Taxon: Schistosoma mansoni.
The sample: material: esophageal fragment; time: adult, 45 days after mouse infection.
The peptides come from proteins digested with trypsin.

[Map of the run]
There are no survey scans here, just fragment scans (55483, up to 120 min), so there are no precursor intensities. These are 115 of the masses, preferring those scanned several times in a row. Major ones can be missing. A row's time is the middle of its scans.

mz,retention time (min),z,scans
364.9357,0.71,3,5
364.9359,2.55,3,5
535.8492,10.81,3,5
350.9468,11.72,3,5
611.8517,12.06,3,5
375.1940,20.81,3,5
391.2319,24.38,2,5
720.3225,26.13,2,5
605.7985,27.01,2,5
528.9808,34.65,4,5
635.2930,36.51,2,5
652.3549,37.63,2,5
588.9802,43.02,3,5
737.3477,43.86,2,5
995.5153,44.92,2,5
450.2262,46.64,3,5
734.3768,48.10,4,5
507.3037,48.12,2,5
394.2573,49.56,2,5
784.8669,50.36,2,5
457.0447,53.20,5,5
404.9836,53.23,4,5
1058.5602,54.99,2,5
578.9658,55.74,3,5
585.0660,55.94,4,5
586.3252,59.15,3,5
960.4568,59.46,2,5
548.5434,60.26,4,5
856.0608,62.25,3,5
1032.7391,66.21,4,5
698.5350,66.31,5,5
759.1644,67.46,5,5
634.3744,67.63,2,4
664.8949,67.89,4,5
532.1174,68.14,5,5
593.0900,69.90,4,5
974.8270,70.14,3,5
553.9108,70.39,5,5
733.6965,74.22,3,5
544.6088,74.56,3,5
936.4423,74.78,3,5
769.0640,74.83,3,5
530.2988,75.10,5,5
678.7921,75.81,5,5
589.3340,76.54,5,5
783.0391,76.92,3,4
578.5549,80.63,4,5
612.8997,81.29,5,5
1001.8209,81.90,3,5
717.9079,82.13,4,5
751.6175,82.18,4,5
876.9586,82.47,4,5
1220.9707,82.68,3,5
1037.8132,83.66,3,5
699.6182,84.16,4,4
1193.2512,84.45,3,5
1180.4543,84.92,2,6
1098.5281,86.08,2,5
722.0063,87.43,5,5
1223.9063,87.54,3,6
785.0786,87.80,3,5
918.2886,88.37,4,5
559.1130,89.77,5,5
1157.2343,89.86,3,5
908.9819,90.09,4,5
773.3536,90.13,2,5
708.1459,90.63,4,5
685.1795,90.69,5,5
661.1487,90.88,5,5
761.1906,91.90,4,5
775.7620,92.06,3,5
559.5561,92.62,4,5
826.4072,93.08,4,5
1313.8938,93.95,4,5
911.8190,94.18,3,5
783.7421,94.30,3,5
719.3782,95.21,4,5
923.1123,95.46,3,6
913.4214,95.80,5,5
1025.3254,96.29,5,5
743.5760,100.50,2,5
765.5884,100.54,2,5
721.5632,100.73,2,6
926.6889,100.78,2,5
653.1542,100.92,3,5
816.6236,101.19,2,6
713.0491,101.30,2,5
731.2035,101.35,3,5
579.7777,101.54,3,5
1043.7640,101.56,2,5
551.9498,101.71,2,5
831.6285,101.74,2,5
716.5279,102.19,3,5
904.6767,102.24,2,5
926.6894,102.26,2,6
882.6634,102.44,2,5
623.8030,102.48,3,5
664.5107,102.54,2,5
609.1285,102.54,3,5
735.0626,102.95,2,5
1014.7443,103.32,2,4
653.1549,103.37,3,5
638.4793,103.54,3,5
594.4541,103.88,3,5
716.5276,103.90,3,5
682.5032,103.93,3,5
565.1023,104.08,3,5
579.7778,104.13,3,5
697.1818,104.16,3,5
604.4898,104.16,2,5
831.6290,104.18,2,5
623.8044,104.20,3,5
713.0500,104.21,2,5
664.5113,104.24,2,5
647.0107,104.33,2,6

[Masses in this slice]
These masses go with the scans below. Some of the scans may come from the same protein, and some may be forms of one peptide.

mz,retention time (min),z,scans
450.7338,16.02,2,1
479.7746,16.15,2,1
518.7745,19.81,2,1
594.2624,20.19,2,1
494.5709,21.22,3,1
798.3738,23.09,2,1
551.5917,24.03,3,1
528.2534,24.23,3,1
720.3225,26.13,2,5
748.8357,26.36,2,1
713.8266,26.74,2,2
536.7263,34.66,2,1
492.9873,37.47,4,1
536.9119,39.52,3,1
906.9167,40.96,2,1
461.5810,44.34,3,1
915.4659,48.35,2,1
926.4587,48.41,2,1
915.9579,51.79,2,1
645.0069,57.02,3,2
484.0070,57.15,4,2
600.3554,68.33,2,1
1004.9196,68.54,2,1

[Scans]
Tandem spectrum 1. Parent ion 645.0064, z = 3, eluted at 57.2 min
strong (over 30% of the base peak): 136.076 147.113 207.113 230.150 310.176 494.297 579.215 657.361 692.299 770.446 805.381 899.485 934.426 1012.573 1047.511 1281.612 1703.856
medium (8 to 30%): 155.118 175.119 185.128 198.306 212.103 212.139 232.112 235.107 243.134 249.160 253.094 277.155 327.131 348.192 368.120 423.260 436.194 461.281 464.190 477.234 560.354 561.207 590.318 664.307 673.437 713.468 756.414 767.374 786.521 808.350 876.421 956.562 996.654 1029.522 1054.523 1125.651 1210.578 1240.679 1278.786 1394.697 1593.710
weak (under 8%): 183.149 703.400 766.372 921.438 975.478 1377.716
ID: TKPNDHDLLELYALYK (0.99)
Protein: ACB domain-containing protein (A0A5K4F4D1)
What each peak is: Y immonium at 136.076; y(1) at 147.113; AL internal at 185.128; YA-CO internal at 207.113; PN internal at 212.103; b(2)-H2O at 212.139; b(2) at 230.150; YA internal at 235.107; LE internal at 243.134; LY-CO internal at 249.160; DH internal at 253.094; LY internal at 277.155; y(2) at 310.176; PND internal at 327.131; LYA internal at 348.192; DHD internal at 368.120; y(3) at 423.260; PNDH internal at 464.190; ELYA internal at 477.234; y(4) at 494.297; PNDHD internal at 579.215; y(5) at 657.361; PNDHDL internal at 692.299; y(6) at 770.446; b(7) at 808.350; y(7) at 899.485; b(8) at 921.438; y(8) at 1012.573; y(9) at 1125.651; y(10) at 1240.679; y(14) at 1703.856

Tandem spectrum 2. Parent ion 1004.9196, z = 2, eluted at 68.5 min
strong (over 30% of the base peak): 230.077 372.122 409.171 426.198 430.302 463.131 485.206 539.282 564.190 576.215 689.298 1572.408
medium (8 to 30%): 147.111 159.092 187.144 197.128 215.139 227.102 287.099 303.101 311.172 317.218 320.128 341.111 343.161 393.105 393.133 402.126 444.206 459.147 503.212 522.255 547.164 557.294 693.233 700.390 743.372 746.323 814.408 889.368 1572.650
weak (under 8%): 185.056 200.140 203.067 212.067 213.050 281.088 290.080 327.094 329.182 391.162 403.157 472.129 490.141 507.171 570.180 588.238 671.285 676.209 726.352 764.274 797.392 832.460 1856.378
ID: DNLTLWASDQTAEGDGNDS (0.99)
Protein: a variant or close relative of 14-3-3 protein homolog 1 (Q26540)
What each peak is: W immonium at 159.092; y(2)-H2O at 203.067; b(2)-H2O at 212.067; b(2)-NH3 at 213.050; b(2) at 230.077; DGN internal at 287.099; NLT-H2O internal at 311.172; NLT internal at 329.182; b(3) at 343.161; DGND internal at 402.126; b(4)-H2O at 426.198; b(4) at 444.206; y(5)-NH3 at 490.141; y(5) at 507.171; b(5)-H2O at 539.282; y(6)-NH3 at 547.164; b(5) at 557.294; y(6) at 564.190; y(7)-NH3 at 676.209; y(7) at 693.233; b(6)-NH3 at 726.352; b(6) at 743.372; y(8) at 764.274; b(7)-NH3 at 797.392; b(7) at 814.408

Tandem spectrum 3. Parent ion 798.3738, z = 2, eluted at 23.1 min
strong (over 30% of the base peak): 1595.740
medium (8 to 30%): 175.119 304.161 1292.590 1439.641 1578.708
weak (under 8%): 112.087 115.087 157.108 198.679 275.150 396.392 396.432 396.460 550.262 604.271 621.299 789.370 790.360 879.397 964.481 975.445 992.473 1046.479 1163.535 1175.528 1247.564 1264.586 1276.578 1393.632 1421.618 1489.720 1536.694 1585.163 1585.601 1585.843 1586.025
ID: RYTEASGNLGNEER (0.99)
Protein: 14-3-3 protein homolog 1 (Q26540)
What each peak is: R-NH3 immonium at 112.087; y(1)-H2O at 157.108; y(1) at 175.119; y(2) at 304.161; b(4) at 550.262; y(5) at 604.271; b(5) at 621.299; precursor-H2O++ at 789.370; b(8) at 879.397; a(9) at 964.481; y(9) at 975.445; b(9) at 992.473; y(10) at 1046.479; b(11) at 1163.535; y(11) at 1175.528; a(12) at 1264.586; y(12) at 1276.578; b(12) at 1292.590; a(13) at 1393.632; b(13) at 1421.618; y(13) at 1439.641; precursor at 1595.740

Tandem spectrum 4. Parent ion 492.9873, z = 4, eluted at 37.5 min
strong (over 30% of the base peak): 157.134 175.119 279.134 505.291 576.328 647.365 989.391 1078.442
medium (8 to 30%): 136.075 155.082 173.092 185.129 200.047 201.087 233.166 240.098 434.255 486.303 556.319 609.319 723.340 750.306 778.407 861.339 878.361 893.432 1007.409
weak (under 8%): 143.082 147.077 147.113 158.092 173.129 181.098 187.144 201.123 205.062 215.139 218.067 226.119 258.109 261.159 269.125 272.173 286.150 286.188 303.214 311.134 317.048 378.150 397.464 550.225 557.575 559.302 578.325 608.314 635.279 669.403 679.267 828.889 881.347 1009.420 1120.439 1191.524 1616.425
ID: LAEQAERYDDMAAAMKR (0.99)
Protein: 14-3-3 protein homolog 1 (Q26540)
What each peak is: Y immonium at 136.075; AA internal at 143.082; a(2) at 157.134; y(1)-NH3 at 158.092; AE-CO internal at 173.092; y(1) at 175.119; b(2) at 185.129; AE internal at 201.087; EQ-H2O internal at 240.098; EQ internal at 258.109; ER internal at 286.150; y(2)-NH3 at 286.188; y(2) at 303.214; y(3) at 434.255; y(4) at 505.291; RYDD internal at 550.225; y(5)-NH3 at 559.302; y(5) at 576.328; y(6) at 647.365; y(7) at 778.407; y(8) at 893.432; b(10) at 1191.524

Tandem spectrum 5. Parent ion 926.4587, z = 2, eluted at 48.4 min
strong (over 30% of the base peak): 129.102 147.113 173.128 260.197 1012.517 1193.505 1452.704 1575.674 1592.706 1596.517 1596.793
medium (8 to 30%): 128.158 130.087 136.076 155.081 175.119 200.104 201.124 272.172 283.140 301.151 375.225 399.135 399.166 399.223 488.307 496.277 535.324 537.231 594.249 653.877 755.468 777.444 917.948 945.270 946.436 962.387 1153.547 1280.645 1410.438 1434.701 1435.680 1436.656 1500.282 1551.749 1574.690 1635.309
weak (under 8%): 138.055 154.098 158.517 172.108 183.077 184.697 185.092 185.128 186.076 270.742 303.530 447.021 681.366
ID: QATVGDNNTSSPGILDLK + a sodium ion in place of a proton (+21.982 Da) (site open) (0.90)
Protein: ACB domain-containing protein (A0A5K4F4D1)
What each peak is: y(1)-H2O at 129.102; y(1)-NH3 at 130.087; y(1) at 147.113; PG internal at 155.081; a(2) at 172.108; TV-CO internal at 173.128; b(2)-NH3 at 183.077; SP internal at 185.092; b(2) at 200.104; TV internal at 201.124; y(2) at 260.197; b(3)-H2O at 283.140; b(3) at 301.151; y(3) at 375.225; GILD internal at 399.223; y(4) at 488.307; PGILD internal at 496.277; b(6) at 594.249; y(7) at 755.468; precursor-NH3++ at 917.948; y(14)-H2O at 1434.701; y(14)-NH3 at 1435.680; y(14) at 1452.704; y(15) at 1551.749; b(16)-H2O at 1574.690; b(16)-NH3 at 1575.674; b(16) at 1592.706

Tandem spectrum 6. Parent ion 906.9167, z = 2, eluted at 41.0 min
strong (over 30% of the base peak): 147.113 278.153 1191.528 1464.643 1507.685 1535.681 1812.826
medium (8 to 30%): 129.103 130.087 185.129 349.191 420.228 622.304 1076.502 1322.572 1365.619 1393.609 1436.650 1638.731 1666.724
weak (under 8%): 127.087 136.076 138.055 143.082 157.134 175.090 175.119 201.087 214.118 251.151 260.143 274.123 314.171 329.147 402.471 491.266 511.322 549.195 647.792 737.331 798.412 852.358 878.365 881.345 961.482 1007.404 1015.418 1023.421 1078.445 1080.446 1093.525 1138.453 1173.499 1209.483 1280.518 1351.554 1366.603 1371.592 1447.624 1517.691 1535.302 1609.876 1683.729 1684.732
Compared with scan 4, the neutral mass is about 156.10 Da lighter. Recurring here: that scan's b(2) and b(10). Moved by the same mass: that scan's y(2) to 147.113 (y(1) here), y(3) to 278.153 (y(2) here), y(4) to 349.191 (y(3) here), y(5) to 420.228 (y(4) here), y(6) to 491.266 (y(5) here).
ID: LAEQAERYDDMAAAMK (0.98)
Protein: 14-3-3 protein homolog 1 (Q26540)
What each peak is: y(1)-H2O at 129.103; y(1)-NH3 at 130.087; Y immonium at 136.076; AA internal at 143.082; y(1) at 147.113; a(2) at 157.134; b(2) at 185.129; AE internal at 201.087; AAA internal at 214.118; y(2)-H2O at 260.143; MAA internal at 274.123; y(2) at 278.153; b(3) at 314.171; AEQ internal at 329.147; y(3) at 349.191; y(4) at 420.228; y(5) at 491.266; y(6) at 622.304; y(7) at 737.331; b(7) at 798.412; y(8) at 852.358; b(8) at 961.482; y(9) at 1015.418; b(9) at 1076.502; b(10) at 1191.528; b(11) at 1322.572; a(12) at 1365.619; b(12) at 1393.609; a(13) at 1436.650; b(13)-NH3 at 1447.624; b(13) at 1464.643; a(14) at 1507.685; b(14) at 1535.681; a(15) at 1638.731; b(15) at 1666.724; precursor at 1812.826

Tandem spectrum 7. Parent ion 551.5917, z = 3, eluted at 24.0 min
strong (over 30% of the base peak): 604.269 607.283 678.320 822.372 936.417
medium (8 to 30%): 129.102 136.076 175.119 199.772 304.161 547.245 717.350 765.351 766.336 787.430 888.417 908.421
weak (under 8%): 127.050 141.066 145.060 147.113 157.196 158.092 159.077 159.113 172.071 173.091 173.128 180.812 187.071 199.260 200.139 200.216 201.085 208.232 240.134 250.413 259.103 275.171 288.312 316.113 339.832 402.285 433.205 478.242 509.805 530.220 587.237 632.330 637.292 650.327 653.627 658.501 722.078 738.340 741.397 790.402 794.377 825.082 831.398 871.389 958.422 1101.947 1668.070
Against scan 3, the neutral mass is about 57.02 Da heavier. Recurring here: scan 3's y(1), y(2) and y(5). Moved by the same mass: scan 3's b(4) to 607.283, b(5) to 678.320, b(8) to 936.417.
ID: [Carbamidomethyl]-RYTEASGNLGNEER (0.70)
Protein: 14-3-3 protein homolog 1 (Q26540), if the peptide is right
What each peak is: SG-H2O internal at 127.050; Y immonium at 136.076; AS-H2O internal at 141.066; SG internal at 145.060; y(1)-NH3 at 158.092; AS internal at 159.077; GN internal at 172.071; EA-CO internal at 173.091; y(1) at 175.119; EA internal at 201.085; SGN internal at 259.103; y(2) at 304.161; y(3) at 433.205; b(3) at 478.242; y(4)-NH3 at 530.220; y(4) at 547.245; y(5)-NH3 at 587.237; y(5) at 604.269; b(4) at 607.283; a(5) at 650.327; b(5) at 678.320; y(6) at 717.350; b(6) at 765.351; a(7) at 794.377; b(7) at 822.372; y(7) at 831.398; y(8)-NH3 at 871.389; y(8) at 888.417; a(8) at 908.421; b(8) at 936.417; y(9)-NH3 at 958.422

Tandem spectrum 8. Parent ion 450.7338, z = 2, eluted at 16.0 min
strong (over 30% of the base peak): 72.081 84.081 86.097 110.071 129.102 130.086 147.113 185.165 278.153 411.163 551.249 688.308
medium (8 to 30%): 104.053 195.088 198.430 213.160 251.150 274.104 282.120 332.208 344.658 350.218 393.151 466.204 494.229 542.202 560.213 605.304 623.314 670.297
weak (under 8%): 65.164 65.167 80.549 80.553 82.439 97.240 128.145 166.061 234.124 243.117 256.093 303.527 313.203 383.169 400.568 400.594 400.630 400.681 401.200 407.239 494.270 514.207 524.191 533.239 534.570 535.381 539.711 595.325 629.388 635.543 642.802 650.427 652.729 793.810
ID: VIHGSEMK (0.99)
Protein: 14-3-3 protein homolog 1 (Q26540)
What each peak is: V immonium at 72.081; K-NH3 immonium at 84.081; L/I immonium at 86.097; M immonium at 104.053; H immonium at 110.071; y(1)-H2O at 129.102; y(1)-NH3 at 130.086; y(1) at 147.113; a(2) at 185.165; HG internal at 195.088; b(2) at 213.160; IH internal at 251.150; GSE-H2O internal at 256.093; GSE internal at 274.104; y(2) at 278.153; HGS internal at 282.120; b(3)-H2O at 332.208; y(6)++ at 344.658; b(3) at 350.218; y(7)++ at 401.200; b(4) at 407.239; HGSE internal at 411.163; y(4) at 494.229; b(5) at 494.270; y(5)-H2O at 533.239; y(5) at 551.249; b(6)-H2O at 605.304; b(6) at 623.314; y(6)-H2O at 670.297; y(6) at 688.308

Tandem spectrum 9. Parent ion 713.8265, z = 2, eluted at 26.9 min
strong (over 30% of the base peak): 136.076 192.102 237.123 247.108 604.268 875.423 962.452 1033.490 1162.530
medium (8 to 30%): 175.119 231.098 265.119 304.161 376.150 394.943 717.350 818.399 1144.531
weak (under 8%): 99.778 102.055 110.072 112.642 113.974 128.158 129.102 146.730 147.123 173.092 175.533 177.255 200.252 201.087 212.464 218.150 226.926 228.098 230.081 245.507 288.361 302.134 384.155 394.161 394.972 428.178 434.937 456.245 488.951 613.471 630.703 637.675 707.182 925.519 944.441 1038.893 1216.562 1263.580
ID: YTEASGTLGNEER (0.99)
Protein: a variant or close relative of 14-3-3 protein homolog 1 (Q26540)
What each peak is: E immonium at 102.055; Y immonium at 136.076; EA-CO internal at 173.092; y(1) at 175.119; EA internal at 201.087; TE internal at 231.098; a(2) at 237.123; b(2)-H2O at 247.108; b(2) at 265.119; TEA internal at 302.134; y(2) at 304.161; b(3)-H2O at 376.150; b(3) at 394.161; y(5) at 604.268; y(6) at 717.350; y(7) at 818.399; y(8) at 875.423; y(9)-H2O at 944.441; y(9) at 962.452; y(10) at 1033.490; y(11)-H2O at 1144.531; y(11) at 1162.530; y(12) at 1263.580

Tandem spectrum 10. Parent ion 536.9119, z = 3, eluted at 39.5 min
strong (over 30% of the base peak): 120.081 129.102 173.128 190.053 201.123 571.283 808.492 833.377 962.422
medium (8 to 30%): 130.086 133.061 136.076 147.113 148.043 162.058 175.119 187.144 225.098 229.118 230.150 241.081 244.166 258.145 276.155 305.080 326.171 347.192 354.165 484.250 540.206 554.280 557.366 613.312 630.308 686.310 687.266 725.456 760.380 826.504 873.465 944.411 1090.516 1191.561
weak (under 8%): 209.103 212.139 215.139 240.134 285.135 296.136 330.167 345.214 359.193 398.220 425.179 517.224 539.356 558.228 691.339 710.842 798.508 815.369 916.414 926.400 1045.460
ID: [Acetyl]-M[Oxidation]DITKEFDSHAEK (0.99)
Protein: ACB domain-containing protein (A0A5K4F4D1)
What each peak is: F immonium at 120.081; y(1)-H2O at 129.102; y(1)-NH3 at 130.086; y(1) at 147.113; a(1) at 162.058; IT-CO internal at 187.144; b(1) at 190.053; HA internal at 209.103; TK-H2O internal at 212.139; IT internal at 215.139; SH internal at 225.098; DI internal at 229.118; TK internal at 230.150; b(2)-CH4SO at 241.081; y(2)-H2O at 258.145; y(2) at 276.155; SHA internal at 296.136; b(2) at 305.080; y(3)-NH3 at 330.167; y(3) at 347.192; b(3)-CH4SO at 354.165; TKE internal at 359.193; SHAE internal at 425.179; y(4) at 484.250; y(5) at 571.283; y(6) at 686.310; y(7)-H2O at 815.369; y(7) at 833.377; y(8)-H2O at 944.411; y(8) at 962.422; y(9) at 1090.516; y(10) at 1191.561
Probably mixed in: SIIFHMTPK (2+), giving b(2) at 201.123; y(2) at 244.166; y(3) at 345.214; y(5) at 613.312; y(6) at 760.380; y(7) at 873.465

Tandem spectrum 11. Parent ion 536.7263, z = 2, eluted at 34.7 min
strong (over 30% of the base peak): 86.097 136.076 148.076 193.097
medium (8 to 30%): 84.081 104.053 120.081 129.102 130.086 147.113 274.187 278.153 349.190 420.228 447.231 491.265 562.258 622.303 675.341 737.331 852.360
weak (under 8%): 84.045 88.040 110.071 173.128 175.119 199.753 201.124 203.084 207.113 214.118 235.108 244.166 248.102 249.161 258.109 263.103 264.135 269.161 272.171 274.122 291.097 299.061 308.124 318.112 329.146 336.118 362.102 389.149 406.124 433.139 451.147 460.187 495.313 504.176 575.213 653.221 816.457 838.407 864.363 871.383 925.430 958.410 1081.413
Against scan 6, the neutral mass is about 740.38 Da lighter. Recurring here: that scan's y(1), y(2), y(3), y(4), y(5), y(6), y(7) and y(8). Shifted by that mass: that scan's b(9) to 336.118 (b(2) here), b(10) to 451.147 (b(3) here), b(12) to 653.221 (b(5) here).
ID: [Carbamidomethyl]-YDDMAAAMK (0.85)
Protein: 14-3-3 protein homolog 1 (Q26540)
What each peak is: K-NH3 immonium at 84.081; D immonium at 88.040; M immonium at 104.053; y(1)-H2O at 129.102; y(1)-NH3 at 130.086; Y immonium at 136.076; y(1) at 147.113; a(1) at 193.097; MA internal at 203.084; AAA internal at 214.118; MAA internal at 274.122; y(2) at 278.153; a(2) at 308.124; b(2)-H2O at 318.112; b(2) at 336.118; y(3) at 349.190; DDM internal at 362.102; DMAA internal at 389.149; y(4) at 420.228; b(3)-H2O at 433.139; b(3) at 451.147; y(5) at 491.265; y(6) at 622.303; b(5) at 653.221; y(7) at 737.331; y(8) at 852.360

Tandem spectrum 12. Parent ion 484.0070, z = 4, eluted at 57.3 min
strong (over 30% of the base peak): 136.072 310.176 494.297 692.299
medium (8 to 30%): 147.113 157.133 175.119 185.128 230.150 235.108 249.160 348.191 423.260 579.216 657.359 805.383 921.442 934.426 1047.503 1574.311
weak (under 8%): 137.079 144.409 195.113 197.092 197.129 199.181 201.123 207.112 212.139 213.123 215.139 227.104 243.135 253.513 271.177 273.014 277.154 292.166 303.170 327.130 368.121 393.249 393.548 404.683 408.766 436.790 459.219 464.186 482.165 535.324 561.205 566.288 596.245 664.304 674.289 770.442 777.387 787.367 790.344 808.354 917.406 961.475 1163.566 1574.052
Same neutral mass as scan 1, in a different charge state and at about the same time. The peaks in common include that scan's b(7), b(8), y(1), y(2), y(3), y(4), y(5) and y(6).
ID: TKPNDHDLLELYALYK (0.99)
Protein: ACB domain-containing protein (A0A5K4F4D1)
What each peak is: y(1) at 147.113; b(2)-H2O at 212.139; b(2)-NH3 at 213.123; b(2) at 230.150; y(2)-H2O at 292.166; y(2) at 310.176; PND internal at 327.130; LYA internal at 348.191; DHD internal at 368.121; b(7)++ at 404.683; y(3) at 423.260; PNDH internal at 464.186; NDHD internal at 482.165; y(4) at 494.297; PNDHD internal at 579.216; y(5) at 657.359; PNDHDL internal at 692.299; y(6) at 770.442; b(7)-H2O at 790.344; b(7) at 808.354; b(8) at 921.442; b(10) at 1163.566

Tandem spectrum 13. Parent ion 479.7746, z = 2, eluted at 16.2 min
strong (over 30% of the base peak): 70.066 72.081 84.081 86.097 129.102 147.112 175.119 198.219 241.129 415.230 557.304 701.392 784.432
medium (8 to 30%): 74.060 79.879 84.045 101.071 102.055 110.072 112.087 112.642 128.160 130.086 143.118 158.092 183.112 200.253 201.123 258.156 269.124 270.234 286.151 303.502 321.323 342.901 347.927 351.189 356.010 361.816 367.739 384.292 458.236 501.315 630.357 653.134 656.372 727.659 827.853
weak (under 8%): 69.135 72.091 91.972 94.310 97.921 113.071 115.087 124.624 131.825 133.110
ID: TRAEVVQR (0.99)
Protein: a variant or close relative of 14-3-3 protein homolog 1 (Q26540)
What each peak is: V immonium at 72.081; a(1) at 74.060; E-H2O immonium at 84.045; Q immonium at 101.071; E immonium at 102.055; R-NH3 immonium at 112.087; y(1)-NH3 at 158.092; y(1) at 175.119; b(2)-NH3 at 241.129; b(2) at 258.156; y(2)-NH3 at 286.151; b(4) at 458.236; y(4) at 501.315; b(5) at 557.304; y(5) at 630.357; b(6) at 656.372; y(6) at 701.392; b(7) at 784.432

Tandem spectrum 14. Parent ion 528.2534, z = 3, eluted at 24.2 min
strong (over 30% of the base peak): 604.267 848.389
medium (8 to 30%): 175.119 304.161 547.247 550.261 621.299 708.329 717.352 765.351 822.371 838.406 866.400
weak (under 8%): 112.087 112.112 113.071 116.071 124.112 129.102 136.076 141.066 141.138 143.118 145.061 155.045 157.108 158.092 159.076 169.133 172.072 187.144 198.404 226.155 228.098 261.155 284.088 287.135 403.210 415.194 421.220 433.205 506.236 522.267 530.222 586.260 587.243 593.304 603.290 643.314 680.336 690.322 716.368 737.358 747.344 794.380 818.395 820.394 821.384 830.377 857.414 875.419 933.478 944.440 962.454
Against scan 9, the neutral mass is about 156.10 Da heavier. Recurring here: that scan's y(1), y(2), y(5), y(6), y(7), y(8) and y(9). Moved by the same mass: that scan's b(2) to 421.220 (b(3) here), b(3) to 550.261 (b(4) here).
ID: RYTEASGTLGNEER (0.99)
Protein: a variant or close relative of 14-3-3 protein homolog 1 (Q26540)
What each peak is: R-NH3 immonium at 112.087; Y immonium at 136.076; AS-H2O internal at 141.066; SG internal at 145.061; y(1)-H2O at 157.108; y(1)-NH3 at 158.092; AS internal at 159.076; GN internal at 172.072; y(1) at 175.119; y(2)-NH3 at 287.135; y(2) at 304.161; b(3)-H2O at 403.210; y(3)-H2O at 415.194; b(3) at 421.220; y(3) at 433.205; a(4) at 522.267; y(4)-NH3 at 530.222; y(4) at 547.247; b(4) at 550.261; y(5)-H2O at 586.260; y(5)-NH3 at 587.243; a(5) at 593.304; b(5)-H2O at 603.290; y(5) at 604.267; b(5) at 621.299; a(6) at 680.336; b(6)-H2O at 690.322; b(6) at 708.329; y(6) at 717.352; a(7) at 737.358; b(7)-H2O at 747.344; b(7) at 765.351; y(7) at 818.395; a(8) at 838.406; b(8)-H2O at 848.389; y(8)-H2O at 857.414; b(8) at 866.400; y(8) at 875.419; y(9)-H2O at 944.440; y(9) at 962.454

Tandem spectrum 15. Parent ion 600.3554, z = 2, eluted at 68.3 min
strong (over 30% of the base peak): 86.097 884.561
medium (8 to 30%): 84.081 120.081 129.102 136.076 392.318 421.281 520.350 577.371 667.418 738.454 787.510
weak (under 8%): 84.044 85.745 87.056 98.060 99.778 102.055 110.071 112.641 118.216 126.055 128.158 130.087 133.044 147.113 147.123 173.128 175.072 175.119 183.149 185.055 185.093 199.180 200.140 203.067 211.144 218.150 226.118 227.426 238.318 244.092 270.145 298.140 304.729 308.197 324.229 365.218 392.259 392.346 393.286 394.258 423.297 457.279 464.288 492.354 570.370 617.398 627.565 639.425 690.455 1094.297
ID: DSIPPLIVFAK (0.99)
Protein: Uroporphyrinogen decarboxylase (G4VSS2)
What each peak is: K-NH3 immonium at 84.081; L/I immonium at 86.097; F immonium at 120.081; y(1)-H2O at 129.102; y(1)-NH3 at 130.087; y(1) at 147.113; a(2) at 175.072; IP-CO internal at 183.149; b(2)-H2O at 185.055; y(2)-H2O at 200.140; b(2) at 203.067; IP internal at 211.144; y(2) at 218.150; b(3)-H2O at 298.140; IPP internal at 308.197; PLI internal at 324.229; y(3) at 365.218; y(7)++ at 394.258; IPPL internal at 421.281; PLIV internal at 423.297; y(4) at 464.288; PPLIV internal at 520.350; y(5) at 577.371; PPLIVF internal at 667.418; y(6) at 690.455; y(7) at 787.510; y(8) at 884.561

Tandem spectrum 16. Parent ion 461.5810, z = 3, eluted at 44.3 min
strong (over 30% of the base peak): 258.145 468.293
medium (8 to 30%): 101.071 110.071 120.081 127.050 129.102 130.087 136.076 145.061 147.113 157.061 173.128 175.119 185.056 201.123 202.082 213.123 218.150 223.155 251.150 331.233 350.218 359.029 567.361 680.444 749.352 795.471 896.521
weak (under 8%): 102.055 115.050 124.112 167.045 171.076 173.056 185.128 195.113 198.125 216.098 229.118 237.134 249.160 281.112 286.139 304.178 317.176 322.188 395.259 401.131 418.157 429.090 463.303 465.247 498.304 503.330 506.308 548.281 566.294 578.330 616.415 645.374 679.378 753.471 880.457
ID: [Carbamidomethyl]-DLSNTDLVHIAK (0.90)
Protein: 14-3-3 protein homolog 1 (Q26540)
What each peak is: H immonium at 110.071; y(1)-H2O at 129.102; y(1)-NH3 at 130.087; a(1) at 145.061; y(1) at 147.113; b(1) at 173.056; IA internal at 185.128; y(2)-NH3 at 201.123; SN internal at 202.082; NT internal at 216.098; y(2) at 218.150; HI-CO internal at 223.155; DL internal at 229.118; VH internal at 237.134; HI internal at 251.150; a(2) at 258.145; b(2) at 286.139; HIA internal at 322.188; y(3) at 331.233; LVH internal at 350.218; SNTD internal at 418.157; LVHI internal at 463.303; DLVH internal at 465.247; y(4) at 468.293; y(5) at 567.361; y(6) at 680.444; y(7) at 795.471; y(8) at 896.521

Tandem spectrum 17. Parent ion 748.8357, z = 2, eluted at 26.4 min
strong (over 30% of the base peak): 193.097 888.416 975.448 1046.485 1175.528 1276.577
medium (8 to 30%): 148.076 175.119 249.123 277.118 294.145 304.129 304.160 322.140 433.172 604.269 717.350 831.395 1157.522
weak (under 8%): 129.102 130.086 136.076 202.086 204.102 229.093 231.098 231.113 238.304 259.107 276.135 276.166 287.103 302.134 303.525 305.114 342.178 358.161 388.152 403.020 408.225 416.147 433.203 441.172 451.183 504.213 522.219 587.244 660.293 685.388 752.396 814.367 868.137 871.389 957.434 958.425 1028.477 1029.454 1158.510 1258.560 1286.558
Compared with scan 3, this peptide measures about 99.08 Da lighter. Recurring here: scan 3's y(1), y(2), y(5), y(9), y(10), y(11) and y(12). Shifted by that mass: scan 3's b(4) to 451.183 (b(3) here), b(5) to 522.219 (b(4) here).
ID: [Carbamidomethyl]-YTEASGNLGNEER (0.75)
Protein: 14-3-3 protein homolog 1 (Q26540), if the peptide is right
What each peak is: Y immonium at 136.076; y(1) at 175.119; a(1) at 193.097; TE internal at 231.098; a(2) at 294.145; TEA internal at 302.134; b(2)-H2O at 304.129; y(2) at 304.160; b(2) at 322.140; GNLG internal at 342.178; b(3)-H2O at 433.172; y(3) at 433.203; b(3) at 451.183; b(4)-H2O at 504.213; b(4) at 522.219; y(5)-NH3 at 587.244; y(5) at 604.269; y(6) at 717.350; y(7)-NH3 at 814.367; y(7) at 831.395; y(8)-NH3 at 871.389; y(8) at 888.416; y(9)-H2O at 957.434; y(9)-NH3 at 958.425; y(9) at 975.448; y(10)-H2O at 1028.477; y(10)-NH3 at 1029.454; y(10) at 1046.485; y(11)-H2O at 1157.522; y(11)-NH3 at 1158.510; y(11) at 1175.528; y(12)-H2O at 1258.560; y(12) at 1276.577

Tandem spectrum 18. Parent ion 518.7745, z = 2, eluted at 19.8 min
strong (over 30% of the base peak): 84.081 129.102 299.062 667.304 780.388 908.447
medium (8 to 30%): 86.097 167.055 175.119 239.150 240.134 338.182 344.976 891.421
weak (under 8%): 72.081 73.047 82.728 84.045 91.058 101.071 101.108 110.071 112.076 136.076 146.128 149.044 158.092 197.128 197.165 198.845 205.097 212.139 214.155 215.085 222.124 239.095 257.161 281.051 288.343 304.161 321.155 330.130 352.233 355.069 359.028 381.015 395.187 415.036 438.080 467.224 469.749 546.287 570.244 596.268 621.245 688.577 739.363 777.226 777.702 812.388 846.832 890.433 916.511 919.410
ID: KQIAEEYR (0.99)
Protein: 14-3-3 protein homolog 1 (Q26540)
What each peak is: E-H2O immonium at 84.045; K-NH3 immonium at 84.081; L/I immonium at 86.097; Q immonium at 101.071; a(1) at 101.108; Y immonium at 136.076; y(1)-NH3 at 158.092; y(1) at 175.119; b(4)-H2O++ at 212.139; b(2)-H2O at 239.150; b(2)-NH3 at 240.134; b(2) at 257.161; y(2)-NH3 at 321.155; AEE internal at 330.130; y(2) at 338.182; b(3)-H2O at 352.233; y(3) at 467.224; y(4) at 596.268; y(5) at 667.304; y(6) at 780.388; y(7)-H2O at 890.433; y(7)-NH3 at 891.421; y(7) at 908.447

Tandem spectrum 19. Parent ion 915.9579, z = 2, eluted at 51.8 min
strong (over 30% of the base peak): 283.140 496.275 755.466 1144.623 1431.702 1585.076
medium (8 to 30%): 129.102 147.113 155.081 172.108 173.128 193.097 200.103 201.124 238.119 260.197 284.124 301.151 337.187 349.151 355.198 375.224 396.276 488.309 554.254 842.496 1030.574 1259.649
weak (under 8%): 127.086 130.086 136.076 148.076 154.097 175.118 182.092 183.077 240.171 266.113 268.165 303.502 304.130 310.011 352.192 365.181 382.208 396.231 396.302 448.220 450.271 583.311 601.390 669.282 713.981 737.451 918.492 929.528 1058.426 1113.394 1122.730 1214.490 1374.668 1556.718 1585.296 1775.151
Relative to scan 5, this peptide measures about 21.00 Da lighter. Shared peaks include that scan's b(2), b(3), y(1), y(2), y(3), y(4) and y(7). Shifted by that mass: that scan's y(14) to 1431.702.
ID: QATVGDN[Deamidated]NTSSPGILDLK (0.95); QATVGDNN[Deamidated]TSSPGILDLK (0.05)
Protein: ACB domain-containing protein (A0A5K4F4D1)
What each peak is for the leading candidate: PG-CO internal at 127.086; y(1)-H2O at 129.102; y(1)-NH3 at 130.086; y(1) at 147.113; PG internal at 155.081; a(2) at 172.108; TV-CO internal at 173.128; b(2)-H2O at 182.092; b(2)-NH3 at 183.077; b(2) at 200.103; TV internal at 201.124; y(2) at 260.197; PGI internal at 268.165; b(3)-H2O at 283.140; b(3)-NH3 at 284.124; b(3) at 301.151; SPGI internal at 355.198; y(3) at 375.224; b(4)-H2O at 382.208; y(4) at 488.309; PGILD internal at 496.275; b(6)-H2O at 554.254; y(5) at 601.390; b(7)-H2O at 669.282; y(7)-H2O at 737.451; y(7) at 755.466; y(8) at 842.496; y(9) at 929.528; y(10) at 1030.574; b(11)-H2O at 1058.426; y(11) at 1144.623; y(12) at 1259.649; y(13) at 1374.668; y(14) at 1431.702

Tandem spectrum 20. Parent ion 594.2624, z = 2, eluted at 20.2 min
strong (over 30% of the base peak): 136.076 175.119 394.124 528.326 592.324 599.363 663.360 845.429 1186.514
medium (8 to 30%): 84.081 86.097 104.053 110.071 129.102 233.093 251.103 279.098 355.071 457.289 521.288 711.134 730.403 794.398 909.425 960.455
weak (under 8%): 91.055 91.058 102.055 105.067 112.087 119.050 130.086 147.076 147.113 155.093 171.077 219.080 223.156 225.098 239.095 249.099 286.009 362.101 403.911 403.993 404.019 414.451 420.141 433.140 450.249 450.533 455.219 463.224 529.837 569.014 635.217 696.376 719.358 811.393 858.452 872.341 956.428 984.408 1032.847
ID: YDDMAAAM[Oxidation]KR (0.99)
Protein: 14-3-3 protein homolog 1 (Q26540)
What each peak is: K-NH3 immonium at 84.081; M immonium at 104.053; R-NH3 immonium at 112.087; Y immonium at 136.076; y(1) at 175.119; AM[Oxidation] internal at 219.080; a(2) at 251.103; b(2) at 279.098; DDM internal at 362.101; b(3) at 394.124; DDMA internal at 433.140; y(3) at 450.249; y(8)++ at 455.219; y(4)-CH4SO at 457.289; y(4) at 521.288; y(5)-CH4SO at 528.326; y(5) at 592.324; y(6)-CH4SO at 599.363; y(6) at 663.360; y(7)-CH4SO at 730.403; y(7) at 794.398; y(8)-CH4SO at 845.429; y(8) at 909.425; y(9)-CH4SO at 960.455

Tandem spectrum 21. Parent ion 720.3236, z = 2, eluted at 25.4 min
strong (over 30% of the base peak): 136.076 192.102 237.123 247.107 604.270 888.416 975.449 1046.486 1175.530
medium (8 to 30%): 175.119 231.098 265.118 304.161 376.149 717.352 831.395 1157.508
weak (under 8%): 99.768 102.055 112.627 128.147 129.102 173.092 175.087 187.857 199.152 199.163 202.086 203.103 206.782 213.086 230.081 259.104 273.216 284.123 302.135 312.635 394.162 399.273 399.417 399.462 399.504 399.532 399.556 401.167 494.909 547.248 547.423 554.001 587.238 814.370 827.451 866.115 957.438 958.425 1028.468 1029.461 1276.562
Compared with scan 3, this peptide measures about 156.10 Da lighter. Shared peaks include scan 3's y(1), y(2), y(5), y(9), y(10) and y(11). Shifted by that mass: scan 3's b(4) to 394.162 (b(3) here).
ID: YTEASGNLGNEER (0.99)
Protein: 14-3-3 protein homolog 1 (Q26540)
What each peak is: E immonium at 102.055; Y immonium at 136.076; y(1) at 175.119; TE-CO internal at 203.103; TE-H2O internal at 213.086; TE internal at 231.098; a(2) at 237.123; b(2)-H2O at 247.107; SGN internal at 259.104; b(2) at 265.118; TEA-H2O internal at 284.123; TEA internal at 302.135; y(2) at 304.161; b(3)-H2O at 376.149; b(3) at 394.162; y(4) at 547.248; y(5)-NH3 at 587.238; y(5) at 604.270; y(6) at 717.352; y(7)-NH3 at 814.370; y(7) at 831.395; y(8) at 888.416; y(9)-H2O at 957.438; y(9)-NH3 at 958.425; y(9) at 975.449; y(10)-H2O at 1028.468; y(10)-NH3 at 1029.461; y(10) at 1046.486; y(11)-H2O at 1157.508; y(11) at 1175.530

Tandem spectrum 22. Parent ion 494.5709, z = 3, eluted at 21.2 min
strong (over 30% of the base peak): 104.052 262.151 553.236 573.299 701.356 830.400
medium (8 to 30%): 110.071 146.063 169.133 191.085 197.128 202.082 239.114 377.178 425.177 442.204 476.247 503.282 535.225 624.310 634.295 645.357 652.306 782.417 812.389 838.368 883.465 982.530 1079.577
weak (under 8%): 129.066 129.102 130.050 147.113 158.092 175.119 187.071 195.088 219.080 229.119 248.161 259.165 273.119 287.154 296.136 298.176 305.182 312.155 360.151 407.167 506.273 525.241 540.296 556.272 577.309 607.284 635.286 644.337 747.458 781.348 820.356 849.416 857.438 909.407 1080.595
ID: none found
Seems to contain ions of: MSNAPVTHAAPTGTK (3+), giving y(1) at 147.113; b(2) at 219.080; y(2) at 248.161; y(3) at 305.182; y(5) at 503.282; y(7) at 645.357; y(8) at 782.417; y(9) at 883.465; y(10) at 982.530

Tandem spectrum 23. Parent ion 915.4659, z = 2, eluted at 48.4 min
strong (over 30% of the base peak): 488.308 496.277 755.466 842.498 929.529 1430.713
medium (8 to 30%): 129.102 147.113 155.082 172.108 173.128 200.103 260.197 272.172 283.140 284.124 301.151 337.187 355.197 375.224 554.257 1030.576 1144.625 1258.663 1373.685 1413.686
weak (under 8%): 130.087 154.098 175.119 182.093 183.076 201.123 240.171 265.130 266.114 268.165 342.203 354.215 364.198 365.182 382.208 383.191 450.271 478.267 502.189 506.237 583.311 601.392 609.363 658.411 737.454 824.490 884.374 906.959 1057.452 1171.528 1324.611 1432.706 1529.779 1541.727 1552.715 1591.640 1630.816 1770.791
Against scan 19, the neutral mass is about 0.98 Da lighter. Recurring here: scan 19's y(3), y(4), y(5), y(7), y(8), y(9), y(10) and y(11). Shifted by that mass: that scan's y(12) to 1258.663, y(13) to 1373.685, y(14) to 1430.713.
ID: QATVGDNNTSSPGILDLK (0.99)
Protein: ACB domain-containing protein (A0A5K4F4D1)
What each peak is: y(1)-H2O at 129.102; y(1)-NH3 at 130.087; y(1) at 147.113; PG internal at 155.082; a(2) at 172.108; TV-CO internal at 173.128; b(2)-H2O at 182.093; b(2)-NH3 at 183.076; b(2) at 200.103; TV internal at 201.123; y(2) at 260.197; PGI internal at 268.165; b(3)-H2O at 283.140; b(3)-NH3 at 284.124; b(3) at 301.151; ILD internal at 342.203; SPGI internal at 355.197; y(3) at 375.224; b(4)-H2O at 382.208; b(4)-NH3 at 383.191; y(4) at 488.308; PGILD internal at 496.277; b(6)-H2O at 554.257; y(5) at 601.392; PGILDL internal at 609.363; y(6) at 658.411; y(7)-H2O at 737.454; y(7) at 755.466; y(8)-H2O at 824.490; y(8) at 842.498; b(9)-NH3 at 884.374; precursor-NH3++ at 906.959; y(9) at 929.529; y(10) at 1030.576; b(11)-H2O at 1057.452; y(11) at 1144.625; y(12) at 1258.663; b(14)-H2O at 1324.611; y(13) at 1373.685; y(14)-NH3 at 1413.686; y(14) at 1430.713; y(15) at 1529.779; b(16)-H2O at 1552.715; y(16) at 1630.816

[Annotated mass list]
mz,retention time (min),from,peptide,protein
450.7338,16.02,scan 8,VIHGSEMK,14-3-3 protein homolog 1 (Q26540)
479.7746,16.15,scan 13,TRAEVVQR,a variant or close relative of 14-3-3 protein homolog 1 (Q26540)
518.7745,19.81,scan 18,KQIAEEYR,14-3-3 protein homolog 1 (Q26540)
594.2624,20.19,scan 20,YDDMAAAM[Oxidation]KR,14-3-3 protein homolog 1 (Q26540)
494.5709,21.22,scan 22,no label,-
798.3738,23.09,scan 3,RYTEASGNLGNEER,14-3-3 protein homolog 1 (Q26540)
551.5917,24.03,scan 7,[Carbamidomethyl]-RYTEASGNLGNEER (uncertain),"14-3-3 protein homolog 1 (Q26540), if the peptide is right"
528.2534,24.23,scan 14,RYTEASGTLGNEER,a variant or close relative of 14-3-3 protein homolog 1 (Q26540)
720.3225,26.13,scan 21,YTEASGNLGNEER,14-3-3 protein homolog 1 (Q26540)
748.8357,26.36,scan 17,[Carbamidomethyl]-YTEASGNLGNEER (uncertain),"14-3-3 protein homolog 1 (Q26540), if the peptide is right"
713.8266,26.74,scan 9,YTEASGTLGNEER,a variant or close relative of 14-3-3 protein homolog 1 (Q26540)
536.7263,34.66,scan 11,[Carbamidomethyl]-YDDMAAAMK,14-3-3 protein homolog 1 (Q26540)
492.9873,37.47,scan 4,LAEQAERYDDMAAAMKR,14-3-3 protein homolog 1 (Q26540)
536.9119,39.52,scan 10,[Acetyl]-M[Oxidation]DITKEFDSHAEK,ACB domain-containing protein (A0A5K4F4D1)
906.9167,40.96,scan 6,LAEQAERYDDMAAAMK,14-3-3 protein homolog 1 (Q26540)
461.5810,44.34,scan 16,[Carbamidomethyl]-DLSNTDLVHIAK,14-3-3 protein homolog 1 (Q26540)
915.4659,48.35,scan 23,QATVGDNNTSSPGILDLK,ACB domain-containing protein (A0A5K4F4D1)
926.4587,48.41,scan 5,"QATVGDNNTSSPGILDLK, carrying a sodium ion in place of a proton (+21.982 Da) at an undetermined site",ACB domain-containing protein (A0A5K4F4D1)
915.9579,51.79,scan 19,QATVGDN[Deamidated]NTSSPGILDLK (site uncertain),ACB domain-containing protein (A0A5K4F4D1)
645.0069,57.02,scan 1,TKPNDHDLLELYALYK,ACB domain-containing protein (A0A5K4F4D1)
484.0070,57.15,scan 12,TKPNDHDLLELYALYK,ACB domain-containing protein (A0A5K4F4D1)
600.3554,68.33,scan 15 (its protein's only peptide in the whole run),DSIPPLIVFAK,Uroporphyrinogen decarboxylase (G4VSS2) (rests on one peptide)
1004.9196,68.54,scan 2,DNLTLWASDQTAEGDGNDS,a variant or close relative of 14-3-3 protein homolog 1 (Q26540)

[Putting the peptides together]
- Scans 1, 5, 10, 12, 19 and 23: 3 peptides of ACB domain-containing protein (A0A5K4F4D1). These scans cover residues 1-13 and 19-52 of its 90 residues.
- Scans 2, 3, 4, 6, 8, 9, 11, 13, 14, 16, 18, 20 and 21: 13 peptides of 14-3-3 protein homolog 1 (Q26540) or of its close relatives. Scans 7 and 17 may belong here too.